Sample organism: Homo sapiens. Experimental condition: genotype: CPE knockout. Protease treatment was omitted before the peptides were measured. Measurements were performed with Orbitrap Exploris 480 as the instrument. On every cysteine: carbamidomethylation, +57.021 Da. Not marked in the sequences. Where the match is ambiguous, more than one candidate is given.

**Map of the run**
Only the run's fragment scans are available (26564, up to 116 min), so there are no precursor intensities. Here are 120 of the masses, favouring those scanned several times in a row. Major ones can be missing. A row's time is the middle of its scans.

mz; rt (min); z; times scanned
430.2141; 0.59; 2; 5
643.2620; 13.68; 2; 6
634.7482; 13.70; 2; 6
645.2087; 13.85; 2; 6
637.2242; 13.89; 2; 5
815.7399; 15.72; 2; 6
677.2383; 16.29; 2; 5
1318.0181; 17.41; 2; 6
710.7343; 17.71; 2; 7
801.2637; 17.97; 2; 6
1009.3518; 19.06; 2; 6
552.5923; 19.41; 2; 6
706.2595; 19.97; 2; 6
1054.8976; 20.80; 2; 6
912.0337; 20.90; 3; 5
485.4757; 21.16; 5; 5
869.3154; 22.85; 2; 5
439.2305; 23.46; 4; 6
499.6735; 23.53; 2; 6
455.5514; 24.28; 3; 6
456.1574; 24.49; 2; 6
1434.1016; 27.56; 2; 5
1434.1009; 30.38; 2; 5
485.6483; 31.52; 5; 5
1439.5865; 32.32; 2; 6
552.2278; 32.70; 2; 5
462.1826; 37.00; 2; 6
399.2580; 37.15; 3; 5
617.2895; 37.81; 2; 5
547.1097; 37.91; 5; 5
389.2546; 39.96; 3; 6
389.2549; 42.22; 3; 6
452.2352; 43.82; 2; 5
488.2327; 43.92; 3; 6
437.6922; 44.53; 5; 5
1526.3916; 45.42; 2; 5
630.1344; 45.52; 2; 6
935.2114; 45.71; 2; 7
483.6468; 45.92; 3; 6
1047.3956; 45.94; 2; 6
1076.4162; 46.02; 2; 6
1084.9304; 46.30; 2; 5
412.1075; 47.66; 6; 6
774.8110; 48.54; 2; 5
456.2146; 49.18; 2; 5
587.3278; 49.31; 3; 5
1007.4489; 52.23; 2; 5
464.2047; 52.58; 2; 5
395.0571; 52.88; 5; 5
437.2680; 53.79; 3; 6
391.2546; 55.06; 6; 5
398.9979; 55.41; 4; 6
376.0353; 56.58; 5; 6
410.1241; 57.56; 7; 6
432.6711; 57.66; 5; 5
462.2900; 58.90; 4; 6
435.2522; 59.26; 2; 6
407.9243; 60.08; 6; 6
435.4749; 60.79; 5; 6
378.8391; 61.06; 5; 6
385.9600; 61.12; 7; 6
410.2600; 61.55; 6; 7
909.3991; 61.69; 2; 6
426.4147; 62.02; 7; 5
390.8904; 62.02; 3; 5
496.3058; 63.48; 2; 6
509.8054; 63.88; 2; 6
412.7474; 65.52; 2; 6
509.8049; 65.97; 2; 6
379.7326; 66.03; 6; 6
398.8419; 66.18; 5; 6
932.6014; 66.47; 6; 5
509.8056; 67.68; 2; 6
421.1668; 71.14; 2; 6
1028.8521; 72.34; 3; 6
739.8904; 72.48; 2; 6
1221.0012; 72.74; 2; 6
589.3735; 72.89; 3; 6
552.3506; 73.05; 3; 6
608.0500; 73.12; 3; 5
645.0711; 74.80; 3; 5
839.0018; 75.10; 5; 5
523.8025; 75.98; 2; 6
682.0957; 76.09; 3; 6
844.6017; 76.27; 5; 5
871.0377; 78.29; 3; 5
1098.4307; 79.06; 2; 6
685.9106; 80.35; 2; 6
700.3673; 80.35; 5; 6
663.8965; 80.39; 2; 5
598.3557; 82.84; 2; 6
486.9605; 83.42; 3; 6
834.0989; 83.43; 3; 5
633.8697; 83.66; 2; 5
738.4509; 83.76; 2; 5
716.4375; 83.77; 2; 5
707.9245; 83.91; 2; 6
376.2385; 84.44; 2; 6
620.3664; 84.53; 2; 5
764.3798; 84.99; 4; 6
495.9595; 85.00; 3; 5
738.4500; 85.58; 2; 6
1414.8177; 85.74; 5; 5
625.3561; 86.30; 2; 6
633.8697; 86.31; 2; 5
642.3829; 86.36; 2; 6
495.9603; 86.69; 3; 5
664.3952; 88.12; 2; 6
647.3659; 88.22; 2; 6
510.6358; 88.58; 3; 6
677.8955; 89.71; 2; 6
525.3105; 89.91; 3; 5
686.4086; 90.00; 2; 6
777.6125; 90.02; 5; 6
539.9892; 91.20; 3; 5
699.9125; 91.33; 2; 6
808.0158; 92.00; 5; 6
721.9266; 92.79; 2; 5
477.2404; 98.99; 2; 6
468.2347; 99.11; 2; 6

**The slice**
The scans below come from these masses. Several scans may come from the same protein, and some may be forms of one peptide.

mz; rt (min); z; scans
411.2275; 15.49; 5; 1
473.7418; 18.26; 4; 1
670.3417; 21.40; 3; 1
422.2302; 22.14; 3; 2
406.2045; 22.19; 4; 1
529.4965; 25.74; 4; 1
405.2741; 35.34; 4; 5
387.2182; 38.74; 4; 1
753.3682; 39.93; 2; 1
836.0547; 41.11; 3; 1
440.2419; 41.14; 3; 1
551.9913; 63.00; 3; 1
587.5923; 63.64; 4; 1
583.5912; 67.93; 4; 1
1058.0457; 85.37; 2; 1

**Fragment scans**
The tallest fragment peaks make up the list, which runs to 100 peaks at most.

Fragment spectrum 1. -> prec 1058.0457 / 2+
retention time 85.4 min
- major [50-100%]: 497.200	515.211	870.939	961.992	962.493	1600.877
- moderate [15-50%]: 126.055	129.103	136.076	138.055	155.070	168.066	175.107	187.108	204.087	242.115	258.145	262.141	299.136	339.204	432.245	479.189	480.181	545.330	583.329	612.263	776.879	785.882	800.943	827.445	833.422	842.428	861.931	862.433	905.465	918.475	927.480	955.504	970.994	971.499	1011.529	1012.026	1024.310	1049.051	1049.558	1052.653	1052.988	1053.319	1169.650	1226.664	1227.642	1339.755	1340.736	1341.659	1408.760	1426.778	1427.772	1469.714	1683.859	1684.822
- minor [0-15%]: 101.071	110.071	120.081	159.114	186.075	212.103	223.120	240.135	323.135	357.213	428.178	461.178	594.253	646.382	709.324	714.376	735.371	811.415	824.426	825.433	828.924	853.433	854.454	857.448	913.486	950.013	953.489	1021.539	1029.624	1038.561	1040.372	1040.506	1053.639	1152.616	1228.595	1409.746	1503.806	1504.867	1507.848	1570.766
Ranking:
  SEGPGSPPPYKMIQTIGLSVG - confident
Assigned peaks: immonium Q = 101.07 | immonium Y = 136.08 | internal SV-CO = 159.11 | y2 = 175.11 | internal SV = 187.11 | internal GPG = 212.10 | internal GLS-H2O = 240.14 | internal PGS = 242.12 | internal GLS = 258.15 | y3 = 262.14 | internal GPGS = 299.14 | y4-H2O = 357.21 | b5 = 428.18 | y5 = 432.25 | b6-H2O = 497.20 | b6 = 515.21 | y6 = 545.33 | internal PPPYK = 583.33 | b7-H2O = 594.25 | b7 = 612.26 | y7 = 646.38 | b8 = 709.32 | b14++ = 735.37 | b15-H2O++ = 776.88 | b15++ = 785.88 | y15++ = 800.94 | b16-H2O++ = 833.42 | b16++ = 842.43 | b17-H2O++ = 861.93 | b17-NH3++ = 862.43 | b17++ = 870.94 | b18-H2O++ = 918.48 | b18++ = 927.48 | y19++ = 950.01 | b19-H2O++ = 961.99 | b19-NH3++ = 962.49 | b19++ = 970.99 | b19++ M+1 = 971.50 | b20-H2O++ = 1011.53 | b20-NH3++ = 1012.03 | parent-H2O++ = 1049.05 | parent-H2O++ M+1 = 1049.56 | b13 = 1341.66 | b14 = 1469.71 | y14 = 1503.81 | b15 = 1570.77 | y15 = 1600.88 | b16 = 1683.86

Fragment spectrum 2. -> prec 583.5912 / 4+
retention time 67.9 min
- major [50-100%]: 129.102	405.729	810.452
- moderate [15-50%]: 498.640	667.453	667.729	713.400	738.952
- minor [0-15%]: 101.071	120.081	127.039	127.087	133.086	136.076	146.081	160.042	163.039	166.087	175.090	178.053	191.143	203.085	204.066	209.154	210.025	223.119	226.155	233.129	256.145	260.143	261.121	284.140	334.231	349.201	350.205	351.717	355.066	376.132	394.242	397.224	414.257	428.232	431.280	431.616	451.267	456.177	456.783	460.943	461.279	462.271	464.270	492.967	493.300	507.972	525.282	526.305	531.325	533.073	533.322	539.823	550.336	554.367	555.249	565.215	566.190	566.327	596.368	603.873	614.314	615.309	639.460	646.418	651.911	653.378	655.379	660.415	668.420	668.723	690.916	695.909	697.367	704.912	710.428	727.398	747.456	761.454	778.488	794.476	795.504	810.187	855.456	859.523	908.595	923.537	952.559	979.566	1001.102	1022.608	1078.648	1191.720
Ranking:
  AMKPWIQPKTKVIPYVRYL - confident
Assigned peaks: immonium Q = 101.07 | immonium Y = 136.08 | a2 = 175.09 | b2 = 203.09 | internal KP = 226.16 | internal PW-CO = 256.15 | internal MK = 260.14 | internal PW = 284.14 | internal PWI = 397.22 | y6++ = 405.73 | b4 = 428.23 | y3 = 451.27 | y7++ = 462.27 | y12+++ = 492.97 | y12+++ M+1 = 493.30 | b13+++ = 507.97 | internal PWIQ = 525.28 | y17++++ = 533.07 | y17++++ M+1 = 533.32 | y4 = 550.34 | internal PKTKV = 554.37 | b5 = 614.31 | b11++ = 655.38 | internal PKTKVI = 667.45 | y16+++ = 667.73 | b12-H2O++ = 695.91 | b12++ = 704.91 | y17+++ = 710.43 | y5 = 713.40 | b6 = 727.40 | y12++ = 738.95 | b13++ = 761.45 | y13-NH3++ = 794.48 | y6 = 810.45 | b7 = 855.46 | y14++ = 859.52 | y7 = 923.54 | y15++ = 952.56 | y8 = 1022.61

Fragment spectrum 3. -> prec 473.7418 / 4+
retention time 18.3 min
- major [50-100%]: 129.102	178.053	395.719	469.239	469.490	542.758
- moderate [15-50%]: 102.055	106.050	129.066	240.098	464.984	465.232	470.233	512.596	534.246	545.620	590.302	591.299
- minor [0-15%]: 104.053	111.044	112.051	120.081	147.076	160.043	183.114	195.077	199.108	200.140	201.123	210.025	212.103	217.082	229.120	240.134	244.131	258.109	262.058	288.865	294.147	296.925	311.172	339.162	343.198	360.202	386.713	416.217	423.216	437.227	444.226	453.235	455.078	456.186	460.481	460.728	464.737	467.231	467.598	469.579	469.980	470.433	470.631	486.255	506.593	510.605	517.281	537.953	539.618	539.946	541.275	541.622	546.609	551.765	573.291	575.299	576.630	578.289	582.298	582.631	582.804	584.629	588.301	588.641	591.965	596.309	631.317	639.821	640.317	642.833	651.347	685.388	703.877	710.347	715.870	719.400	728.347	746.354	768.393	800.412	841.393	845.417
Ranking:
  EQVEKNMKDAKDKLES - confident
Assigned peaks: a1 = 102.06 | immonium M = 104.05 | y1 = 106.05 | internal AK = 200.14 | internal VE-CO = 201.12 | y2-H2O = 217.08 | internal VE = 229.12 | b2-H2O = 240.10 | internal KD = 244.13 | b2 = 258.11 | b3-H2O = 339.16 | y6++ = 360.20 | y7-H2O++ = 386.71 | y7++ = 395.72 | y8-H2O++ = 444.23 | y8++ = 453.24 | parent-H2O++++ = 469.24 | parent-NH3++++ = 469.49 | y12+++ = 469.58 | internal DKLE = 486.26 | y13+++ = 512.60 | y9++ = 517.28 | b9-H2O++ = 542.76 | y14+++ = 545.62 | b9++ = 551.77 | y5-H2O = 573.29 | y10++ = 582.80 | y15+++ = 588.30 | y15+++ M+1 = 588.64 | y5 = 591.30 | b15+++ = 596.31 | y11-NH3++ = 631.32 | y11++ = 639.82 | y11++ M+1 = 640.32 | y12++ = 703.88 | b6-H2O = 710.35 | y6 = 719.40 | b6 = 728.35 | y13++ = 768.39 | b7-H2O = 841.39

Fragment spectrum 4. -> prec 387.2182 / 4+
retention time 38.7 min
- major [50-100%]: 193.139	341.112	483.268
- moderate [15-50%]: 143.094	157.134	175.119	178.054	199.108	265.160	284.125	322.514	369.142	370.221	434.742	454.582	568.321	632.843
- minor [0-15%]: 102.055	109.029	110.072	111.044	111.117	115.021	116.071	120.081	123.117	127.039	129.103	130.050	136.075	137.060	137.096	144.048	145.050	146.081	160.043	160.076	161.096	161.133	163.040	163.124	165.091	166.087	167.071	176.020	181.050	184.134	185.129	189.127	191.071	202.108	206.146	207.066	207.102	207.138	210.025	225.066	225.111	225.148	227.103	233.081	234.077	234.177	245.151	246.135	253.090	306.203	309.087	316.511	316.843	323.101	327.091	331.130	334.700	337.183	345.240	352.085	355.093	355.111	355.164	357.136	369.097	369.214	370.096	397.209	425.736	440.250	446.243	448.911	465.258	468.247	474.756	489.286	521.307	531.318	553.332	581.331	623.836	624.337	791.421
Ranking:
  ALPEGLPEASRLHR - confident
Assigned peaks: immonium E = 102.06 | immonium H = 110.07 | a2 = 157.13 | y1 = 175.12 | b2 = 185.13 | internal PEG = 284.13 | y8+++ = 322.51 | y5++ = 334.70 | y6++ = 370.22 | internal LPEG = 397.21 | y7-H2O++ = 425.74 | y7++ = 434.74 | a5 = 440.25 | y12+++ = 454.58 | b5 = 468.25 | y8-NH3++ = 474.76 | y8++ = 483.27 | a6 = 553.33 | y10++ = 568.32 | b6 = 581.33 | y11-H2O++ = 623.84 | y11-H2O++ M+1 = 624.34 | y11++ = 632.84

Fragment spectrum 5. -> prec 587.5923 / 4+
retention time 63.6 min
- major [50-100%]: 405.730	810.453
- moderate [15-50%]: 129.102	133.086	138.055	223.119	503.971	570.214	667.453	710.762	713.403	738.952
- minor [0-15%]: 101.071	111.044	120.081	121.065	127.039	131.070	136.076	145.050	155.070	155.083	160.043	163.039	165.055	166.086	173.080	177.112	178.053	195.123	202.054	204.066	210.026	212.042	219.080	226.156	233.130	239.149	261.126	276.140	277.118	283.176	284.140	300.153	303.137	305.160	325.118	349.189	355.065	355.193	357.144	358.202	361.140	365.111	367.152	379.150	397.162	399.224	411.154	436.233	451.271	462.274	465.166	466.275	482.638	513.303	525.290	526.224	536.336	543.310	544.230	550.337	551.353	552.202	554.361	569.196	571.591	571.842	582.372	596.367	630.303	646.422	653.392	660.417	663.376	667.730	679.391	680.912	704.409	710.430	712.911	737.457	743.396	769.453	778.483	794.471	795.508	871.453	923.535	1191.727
Compared with scan 2, the neutral mass is about 16.00 Da heavier. Shared peaks include scan 2's y5, y6, y6++, y7, y7++, y12++, y16+++ and y17+++. Moved by the same mass, divided by the ion's charge: that scan's b5 to 630.30, b6 to 743.40, b7 to 871.45, b11++ to 663.38, b12++ to 712.91.
Ranking:
  AM(+15.99)KPWIQPKTKVIPYVRYL - confident
Assigned peaks: immonium Q = 101.07 | immonium Y = 136.08 | b2-CH4SO = 155.08 | b2 = 219.08 | b3-CH4SO = 283.18 | y6++ = 405.73 | b7++ = 436.23 | y3 = 451.27 | y7++ = 462.27 | b13+++ = 513.30 | y4 = 550.34 | parent-CH4SO++++ = 571.59 | parent-CH4SO++++ M+1 = 571.84 | b5 = 630.30 | b11++ = 663.38 | internal PKTKVI = 667.45 | y16+++ = 667.73 | b6-CH4SO = 679.39 | y17+++ = 710.43 | y17+++ M+1 = 710.76 | b12++ = 712.91 | y5 = 713.40 | y12++ = 738.95 | b6 = 743.40 | b13++ = 769.45 | y13-NH3++ = 794.47 | y6 = 810.45 | b7 = 871.45 | y7 = 923.54

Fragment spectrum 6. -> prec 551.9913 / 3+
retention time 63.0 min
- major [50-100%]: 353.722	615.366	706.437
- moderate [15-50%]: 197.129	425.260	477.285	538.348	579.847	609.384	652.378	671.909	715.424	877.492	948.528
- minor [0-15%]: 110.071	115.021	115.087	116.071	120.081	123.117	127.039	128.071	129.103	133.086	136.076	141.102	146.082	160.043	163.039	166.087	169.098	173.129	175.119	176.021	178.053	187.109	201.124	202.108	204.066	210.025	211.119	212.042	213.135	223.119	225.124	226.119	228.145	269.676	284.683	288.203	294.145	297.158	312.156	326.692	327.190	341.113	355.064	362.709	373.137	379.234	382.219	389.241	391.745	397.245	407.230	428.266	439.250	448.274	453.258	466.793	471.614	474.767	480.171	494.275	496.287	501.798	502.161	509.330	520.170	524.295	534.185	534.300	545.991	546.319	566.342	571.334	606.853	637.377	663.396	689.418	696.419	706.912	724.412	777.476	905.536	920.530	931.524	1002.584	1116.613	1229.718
Ranking:
  (-17.03)-QLSLARPQAPALHLR - confident
Assigned peaks: immonium H = 110.07 | internal AP-CO = 141.10 | internal AP = 169.10 | internal LS-CO = 173.13 | y1 = 175.12 | a2 = 197.13 | internal LS = 201.12 | y3++ = 213.14 | b2 = 225.12 | internal PQ = 226.12 | internal AR = 228.15 | y4++ = 269.68 | y2 = 288.20 | b3-H2O = 294.15 | internal PQA = 297.16 | b3 = 312.16 | b6++ = 326.69 | y6++ = 353.72 | internal RPQ = 382.22 | y7++ = 389.24 | b4-H2O = 407.23 | y3 = 425.26 | b8++ = 439.25 | y12+++ = 448.27 | internal ARPQ = 453.26 | b9++ = 474.77 | y13+++ = 477.29 | y9++ = 501.80 | y4 = 538.35 | parent-H2O+++ = 545.99 | parent-NH3+++ = 546.32 | y10-NH3++ = 571.33 | y10++ = 579.85 | y5 = 609.38 | y11++ = 615.37 | b6 = 652.38 | y12-NH3++ = 663.40 | y12++ = 671.91 | y6 = 706.44 | y13-NH3++ = 706.91 | y13++ = 715.42 | y7 = 777.48 | b8 = 877.49 | y8 = 905.54 | a9 = 920.53 | b9 = 948.53 | y9 = 1002.58 | b11 = 1116.61

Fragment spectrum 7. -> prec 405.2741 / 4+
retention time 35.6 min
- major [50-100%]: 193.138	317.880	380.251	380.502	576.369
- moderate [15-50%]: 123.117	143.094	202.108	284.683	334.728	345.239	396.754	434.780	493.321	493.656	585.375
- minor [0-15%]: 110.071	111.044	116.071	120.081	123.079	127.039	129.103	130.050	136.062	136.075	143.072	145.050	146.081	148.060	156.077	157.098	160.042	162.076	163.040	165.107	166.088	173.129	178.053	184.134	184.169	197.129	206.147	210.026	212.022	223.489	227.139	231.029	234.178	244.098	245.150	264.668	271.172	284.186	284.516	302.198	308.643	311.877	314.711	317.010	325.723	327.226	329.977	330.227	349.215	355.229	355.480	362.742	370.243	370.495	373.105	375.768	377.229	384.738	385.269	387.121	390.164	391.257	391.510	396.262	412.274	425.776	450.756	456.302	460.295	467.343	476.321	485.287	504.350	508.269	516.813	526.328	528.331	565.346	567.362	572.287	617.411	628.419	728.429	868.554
Ranking: no peptide assigned

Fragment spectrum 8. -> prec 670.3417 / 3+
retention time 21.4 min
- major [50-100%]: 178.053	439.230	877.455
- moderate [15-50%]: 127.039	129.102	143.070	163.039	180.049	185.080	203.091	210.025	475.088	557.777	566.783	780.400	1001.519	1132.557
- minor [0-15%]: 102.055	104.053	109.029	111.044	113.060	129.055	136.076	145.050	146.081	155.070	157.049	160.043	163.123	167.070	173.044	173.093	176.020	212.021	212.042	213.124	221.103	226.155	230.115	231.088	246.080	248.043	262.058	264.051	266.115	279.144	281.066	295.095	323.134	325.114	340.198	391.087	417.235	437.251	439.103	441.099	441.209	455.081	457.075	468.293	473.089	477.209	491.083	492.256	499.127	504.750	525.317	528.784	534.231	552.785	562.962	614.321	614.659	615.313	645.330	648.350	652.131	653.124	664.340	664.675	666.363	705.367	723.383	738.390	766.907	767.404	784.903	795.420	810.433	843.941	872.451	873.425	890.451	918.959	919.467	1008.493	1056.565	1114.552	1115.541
Ranking:
  (-17.03)-QGPGPGGPKGGKMPGGPKPGGGPG - confident
Assigned peaks: immonium M = 104.05 | y2 = 173.09 | y3 = 230.12 | b3 = 266.12 | b4 = 323.13 | internal GGPK = 340.20 | internal PGGPK = 437.25 | y11++ = 439.23 | y6 = 441.21 | internal PKGGK = 468.29 | b6 = 477.21 | b12-H2O++ = 492.26 | y12++ = 504.75 | b7 = 534.23 | b13-H2O++ = 557.78 | b13++ = 566.78 | y22+++ = 614.32 | y22+++ M+1 = 614.66 | b14++ = 615.31 | parent-H2O+++ = 664.34 | parent-H2O+++ M+1 = 664.68 | y8 = 666.36 | y9 = 723.38 | y17++ = 738.39 | y18++ = 766.91 | y18++ M+1 = 767.40 | y10 = 780.40 | b18++ = 784.90 | y19++ = 795.42 | y20++ = 843.94 | y21++ = 872.45 | b11 = 873.43 | y11 = 877.46 | b21++ = 890.45 | b22++ = 918.96 | b22++ M+1 = 919.47 | b12 = 1001.52 | y12 = 1008.49 | b13-H2O = 1114.55 | b13-NH3 = 1115.54 | b13 = 1132.56

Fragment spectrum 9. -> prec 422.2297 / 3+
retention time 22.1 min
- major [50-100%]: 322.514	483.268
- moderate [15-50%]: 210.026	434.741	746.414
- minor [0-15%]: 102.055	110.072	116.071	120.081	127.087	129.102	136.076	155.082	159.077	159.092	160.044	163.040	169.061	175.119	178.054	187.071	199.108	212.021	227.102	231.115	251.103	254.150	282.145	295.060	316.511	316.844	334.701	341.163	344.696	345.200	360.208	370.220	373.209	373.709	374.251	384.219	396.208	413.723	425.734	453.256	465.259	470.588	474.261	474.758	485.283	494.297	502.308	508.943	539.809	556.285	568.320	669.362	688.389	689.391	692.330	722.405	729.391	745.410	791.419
Relative to scan 4, this peptide measures about 281.18 Da lighter. Recurring here: that scan's y1, y5++, y6++, y7++, y8++, y8+++ and y10++. Moved by the same mass: that scan's b5 to 187.07 (b2 here).
Ranking:
  EGLPEASRLHR - confident
Assigned peaks: a1 = 102.06 | immonium H = 110.07 | a2 = 159.08 | b2-H2O = 169.06 | y1 = 175.12 | b2 = 187.07 | internal PE-CO = 199.11 | internal PE = 227.10 | b3-H2O = 282.15 | y8+++ = 322.51 | y5++ = 334.70 | y9+++ = 360.21 | y6++ = 370.22 | y7-H2O++ = 425.73 | y7++ = 434.74 | y8-H2O++ = 474.26 | y8-NH3++ = 474.76 | y8++ = 483.27 | y9++ = 539.81 | y10++ = 568.32 | y6-NH3 = 722.41

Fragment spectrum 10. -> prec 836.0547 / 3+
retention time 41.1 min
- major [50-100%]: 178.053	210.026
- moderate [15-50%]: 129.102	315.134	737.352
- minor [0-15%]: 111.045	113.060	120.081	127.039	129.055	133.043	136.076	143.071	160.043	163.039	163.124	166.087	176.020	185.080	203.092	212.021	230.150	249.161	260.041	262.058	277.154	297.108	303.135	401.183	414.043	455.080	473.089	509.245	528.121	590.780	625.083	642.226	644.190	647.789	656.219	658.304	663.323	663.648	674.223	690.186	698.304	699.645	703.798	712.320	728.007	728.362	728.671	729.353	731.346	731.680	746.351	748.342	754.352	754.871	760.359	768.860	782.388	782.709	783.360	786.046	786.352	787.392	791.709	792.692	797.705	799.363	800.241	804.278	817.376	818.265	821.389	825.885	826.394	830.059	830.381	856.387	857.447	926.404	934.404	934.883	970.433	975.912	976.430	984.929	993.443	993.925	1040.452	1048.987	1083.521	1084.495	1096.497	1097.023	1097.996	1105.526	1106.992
Ranking:
  DSLGREAKCYNELNGCTKIYD - confident
Assigned peaks: immonium C(cam) = 133.04 | immonium Y = 136.08 | y2 = 297.11 | b9++ = 509.25 | b10++ = 590.78 | b11++ = 647.79 | b6 = 658.30 | b12-NH3++ = 703.80 | b12++ = 712.32 | b7 = 729.35 | b13-NH3++ = 760.36 | b13++ = 768.86 | y20+++ = 797.71 | y6 = 799.36 | b14-NH3++ = 817.38 | b14++ = 825.89 | b14++ M+1 = 826.39 | parent-H2O+++ = 830.06 | parent-NH3+++ = 830.38 | y7 = 856.39 | b8 = 857.45 | b16++ = 934.40 | y8 = 970.43 | b17-H2O++ = 975.91 | b17-NH3++ = 976.43 | b17++ = 984.93 | b18-NH3++ = 1040.45 | b18++ = 1048.99 | y9 = 1083.52 | b19-H2O++ = 1096.50 | b19-NH3++ = 1097.02 | b19++ = 1105.53

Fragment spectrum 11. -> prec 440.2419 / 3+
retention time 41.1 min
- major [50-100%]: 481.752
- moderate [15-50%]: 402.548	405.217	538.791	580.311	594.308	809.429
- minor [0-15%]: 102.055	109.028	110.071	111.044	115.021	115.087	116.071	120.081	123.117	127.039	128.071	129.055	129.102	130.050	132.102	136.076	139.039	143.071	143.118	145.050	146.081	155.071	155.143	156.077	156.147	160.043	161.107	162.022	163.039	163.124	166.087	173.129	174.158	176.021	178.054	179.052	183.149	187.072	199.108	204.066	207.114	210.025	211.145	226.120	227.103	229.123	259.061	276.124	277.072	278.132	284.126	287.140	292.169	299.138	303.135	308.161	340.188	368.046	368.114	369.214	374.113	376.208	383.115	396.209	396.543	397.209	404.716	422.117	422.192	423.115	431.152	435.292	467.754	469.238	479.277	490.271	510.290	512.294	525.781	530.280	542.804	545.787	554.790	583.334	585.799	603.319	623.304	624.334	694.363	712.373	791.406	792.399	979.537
Ranking:
  LPEGLPEASRLH - confident
Assigned peaks: immonium E = 102.06 | immonium H = 110.07 | y1 = 156.08 | a2 = 183.15 | internal EG = 187.07 | internal PE-CO = 199.11 | b2 = 211.15 | internal PE = 227.10 | internal PEG = 284.13 | y5++ = 292.17 | b3 = 340.19 | a4 = 369.21 | y7-H2O++ = 396.21 | b4 = 397.21 | y11+++ = 402.55 | y7++ = 405.22 | y9-NH3++ = 481.75 | y9++ = 490.27 | b5 = 510.29 | y4 = 512.29 | b10++ = 525.78 | y10-H2O++ = 545.79 | y10++ = 554.79 | y5 = 583.33 | y11-H2O++ = 594.31 | y11++ = 603.32 | internal PEGLPE = 623.30 | y6-H2O = 694.36 | y6 = 712.37 | y7-H2O = 791.41 | y7-NH3 = 792.40 | y7 = 809.43 | y9 = 979.54

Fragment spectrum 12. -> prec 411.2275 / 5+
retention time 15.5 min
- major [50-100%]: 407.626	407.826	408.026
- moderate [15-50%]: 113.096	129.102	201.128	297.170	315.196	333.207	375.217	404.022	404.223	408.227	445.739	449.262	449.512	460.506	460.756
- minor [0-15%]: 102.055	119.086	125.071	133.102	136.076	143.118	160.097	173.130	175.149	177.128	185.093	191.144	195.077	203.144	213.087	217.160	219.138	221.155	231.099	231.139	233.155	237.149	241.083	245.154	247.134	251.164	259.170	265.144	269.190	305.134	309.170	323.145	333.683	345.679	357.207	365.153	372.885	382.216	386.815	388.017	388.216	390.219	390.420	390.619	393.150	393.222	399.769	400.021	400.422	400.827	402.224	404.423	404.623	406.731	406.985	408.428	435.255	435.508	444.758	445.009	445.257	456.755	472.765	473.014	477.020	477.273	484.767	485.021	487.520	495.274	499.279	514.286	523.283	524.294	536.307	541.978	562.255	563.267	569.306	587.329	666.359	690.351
Ranking:
  EEGLKYKSKVSLKGNRES - probable
Assigned peaks: a1 = 102.06 | immonium Y = 136.08 | a2 = 231.10 | b2-H2O = 241.08 | y6++ = 345.68 | b10+++ = 388.22 | y7-H2O++ = 393.22 | y7++ = 402.22 | parent-H2O^5 = 407.63 | parent-NH3^5 = 407.83 | parent-NH3^5 M+1 = 408.03 | parent-NH3^5 M+2 = 408.23 | parent-NH3^5 M+3 = 408.43 | y8++ = 445.74 | y9++ = 495.27 | y13+++ = 499.28 | b9-H2O++ = 523.28 | y14+++ = 541.98 | y5 = 562.26 | y6 = 690.35

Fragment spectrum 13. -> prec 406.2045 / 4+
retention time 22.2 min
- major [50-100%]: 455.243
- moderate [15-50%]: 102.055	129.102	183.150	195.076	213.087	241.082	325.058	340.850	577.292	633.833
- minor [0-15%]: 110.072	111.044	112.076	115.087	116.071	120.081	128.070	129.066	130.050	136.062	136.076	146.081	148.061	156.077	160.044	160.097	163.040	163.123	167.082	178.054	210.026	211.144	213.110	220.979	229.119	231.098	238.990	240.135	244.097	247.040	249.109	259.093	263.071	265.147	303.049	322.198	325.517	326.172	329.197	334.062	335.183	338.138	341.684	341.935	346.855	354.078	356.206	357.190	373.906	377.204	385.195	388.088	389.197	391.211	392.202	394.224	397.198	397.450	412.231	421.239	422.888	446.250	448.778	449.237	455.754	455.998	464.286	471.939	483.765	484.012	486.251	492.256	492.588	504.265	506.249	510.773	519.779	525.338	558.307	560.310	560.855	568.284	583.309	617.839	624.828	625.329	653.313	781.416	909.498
Ranking:
  EEPIDEKKFEKTE - confident
Assigned peaks: a1 = 102.06 | immonium F = 120.08 | y1-H2O = 130.05 | y1 = 148.06 | internal PI-CO = 183.15 | internal PI = 211.14 | internal ID = 229.12 | a2 = 231.10 | b2-H2O = 241.08 | y2 = 249.11 | b2 = 259.09 | internal PID = 326.17 | b3-H2O = 338.14 | y11++++ = 341.68 | y11++++ M+1 = 341.94 | y8+++ = 346.86 | y3 = 377.20 | y9+++ = 385.20 | y6++ = 391.21 | y10+++ = 422.89 | y7-H2O++ = 446.25 | y11+++ = 455.24 | b12+++ = 492.26 | b12+++ M+1 = 492.59 | y4 = 506.25 | y8-H2O++ = 510.77 | y8++ = 519.78 | y9-H2O++ = 568.28 | y9++ = 577.29 | internal PIDEK = 583.31 | y10-H2O++ = 624.83 | y10-NH3++ = 625.33 | y10++ = 633.83 | y5 = 653.31 | y6 = 781.42 | y7 = 909.50

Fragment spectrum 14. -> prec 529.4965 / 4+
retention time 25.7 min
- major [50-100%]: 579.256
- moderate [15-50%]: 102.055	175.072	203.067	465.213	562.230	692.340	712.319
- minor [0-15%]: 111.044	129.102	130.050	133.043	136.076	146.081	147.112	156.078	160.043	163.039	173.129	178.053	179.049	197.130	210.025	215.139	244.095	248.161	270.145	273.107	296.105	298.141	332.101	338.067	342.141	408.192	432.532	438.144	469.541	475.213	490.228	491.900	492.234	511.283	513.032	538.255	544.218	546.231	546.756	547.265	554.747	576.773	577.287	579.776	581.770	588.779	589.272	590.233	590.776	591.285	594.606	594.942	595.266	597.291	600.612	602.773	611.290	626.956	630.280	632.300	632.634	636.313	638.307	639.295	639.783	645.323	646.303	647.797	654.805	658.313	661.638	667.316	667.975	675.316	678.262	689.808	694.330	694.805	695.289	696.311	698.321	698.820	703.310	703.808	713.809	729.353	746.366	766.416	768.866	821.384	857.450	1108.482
Relative to scan 10, the neutral mass is about 391.19 Da lighter. The peaks in common include scan 10's b6, b7, b8, b10++, b11++, b12++ and b13++. Shifted by that mass, divided by the ion's charge: scan 10's y7 to 465.21 (y4 here), y8 to 579.26 (y5 here), y9 to 692.34 (y6 here), y20+++ to 667.32 (y17+++ here).
Ranking:
  DSLGREAKCYNELNGCTK - confident
Assigned peaks: immonium E = 102.06 | y1-H2O = 129.10 | immonium C(cam) = 133.04 | immonium Y = 136.08 | y1 = 147.11 | a2 = 175.07 | b2 = 203.07 | internal NE = 244.10 | y2 = 248.16 | b3-H2O = 298.14 | internal NGC = 332.10 | y3 = 408.19 | internal CYN = 438.14 | y4 = 465.21 | b12+++ = 475.21 | y5-NH3 = 562.23 | y5 = 579.26 | b10-H2O++ = 581.77 | b10++ = 590.78 | y15+++ = 600.61 | y16+++ = 638.31 | b11++ = 647.80 | b6 = 658.31 | y17+++ = 667.32 | y6-NH3 = 675.32 | y6 = 692.34 | b12-H2O++ = 703.31 | b12-NH3++ = 703.81 | b12++ = 712.32 | b7 = 729.35 | b13++ = 768.87 | y7 = 821.38 | b8 = 857.45

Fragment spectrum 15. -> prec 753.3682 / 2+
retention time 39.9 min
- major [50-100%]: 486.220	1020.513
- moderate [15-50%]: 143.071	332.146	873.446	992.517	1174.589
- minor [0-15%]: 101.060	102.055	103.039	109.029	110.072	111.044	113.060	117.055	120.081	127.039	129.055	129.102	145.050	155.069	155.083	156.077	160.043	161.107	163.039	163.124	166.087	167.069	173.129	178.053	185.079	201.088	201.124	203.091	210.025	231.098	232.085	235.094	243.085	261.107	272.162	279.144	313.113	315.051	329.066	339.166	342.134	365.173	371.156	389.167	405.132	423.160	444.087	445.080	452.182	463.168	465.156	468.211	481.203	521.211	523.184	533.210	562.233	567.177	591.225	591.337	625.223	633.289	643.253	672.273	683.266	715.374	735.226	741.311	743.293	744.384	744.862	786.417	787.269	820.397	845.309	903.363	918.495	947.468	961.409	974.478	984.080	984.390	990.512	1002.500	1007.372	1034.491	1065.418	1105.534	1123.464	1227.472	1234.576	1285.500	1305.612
Ranking:
  SLAEASRASFPGPSE - confident
Assigned peaks: immonium E = 102.06 | immonium F = 120.08 | internal PG = 155.08 | a2 = 173.13 | internal AE = 201.09 | b2 = 201.12 | y2 = 235.09 | b3 = 272.16 | y3 = 332.15 | internal PGPS = 339.17 | y4-H2O = 371.16 | y4 = 389.17 | y5-H2O = 468.21 | y5 = 486.22 | y6 = 633.29 | b7 = 715.37 | b8 = 786.42 | b9 = 873.45 | y9 = 947.47 | a10 = 992.52 | b10-H2O = 1002.50 | b10 = 1020.51 | y10 = 1034.49 | y11 = 1105.53 | b12 = 1174.59 | y12 = 1234.58 | y13 = 1305.61

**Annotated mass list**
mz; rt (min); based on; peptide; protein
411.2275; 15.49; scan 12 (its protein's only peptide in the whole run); EEGLKYKSKVSLKGNRES; BCLAF1 (rests on one peptide)
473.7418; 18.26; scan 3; EQVEKNMKDAKDKLES; SFPQ
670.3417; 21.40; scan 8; (-17.03)-QGPGPGGPKGGKMPGGPKPGGGPG; SFPQ
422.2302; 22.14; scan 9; EGLPEASRLHR; GDF15
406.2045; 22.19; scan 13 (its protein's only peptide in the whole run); EEPIDEKKFEKTE; HTATSF1 (rests on one peptide)
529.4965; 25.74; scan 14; DSLGREAKCYNELNGCTK; SPINK1
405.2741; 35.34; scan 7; unlabelled; -
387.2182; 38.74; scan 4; ALPEGLPEASRLHR; GDF15
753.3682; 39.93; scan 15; SLAEASRASFPGPSE; GDF15
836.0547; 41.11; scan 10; DSLGREAKCYNELNGCTKIYD; SPINK1
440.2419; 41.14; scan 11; LPEGLPEASRLH; GDF15
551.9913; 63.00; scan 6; (-17.03)-QLSLARPQAPALHLR; GDF15
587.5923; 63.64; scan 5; AM(+15.99)KPWIQPKTKVIPYVRYL; CSN1S2 of Bos taurus, a contaminant
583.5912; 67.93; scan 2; AMKPWIQPKTKVIPYVRYL; CSN1S2 of Bos taurus, a contaminant
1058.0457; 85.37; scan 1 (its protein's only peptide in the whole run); SEGPGSPPPYKMIQTIGLSVG; PTK7 (rests on one peptide)

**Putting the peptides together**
- Scans 3 and 8: 2 peptides of Splicing factor, proline- and glutamine-rich (SFPQ, P23246). These scans cover residues 200-223 and 506-521 of its 707 residues.
- Scans 4, 6, 9, 11 and 15: 5 peptides of Growth/differentiation factor 15 (GDF15, Q99988). These scans cover residues 31-45, 109-122 and 144-158 of its 308 residues.
- Scans 10 and 14: 2 peptides of Serine protease inhibitor Kazal-type 1 (SPINK1, P00995). These scans cover residues 24-44 of its 79 residues.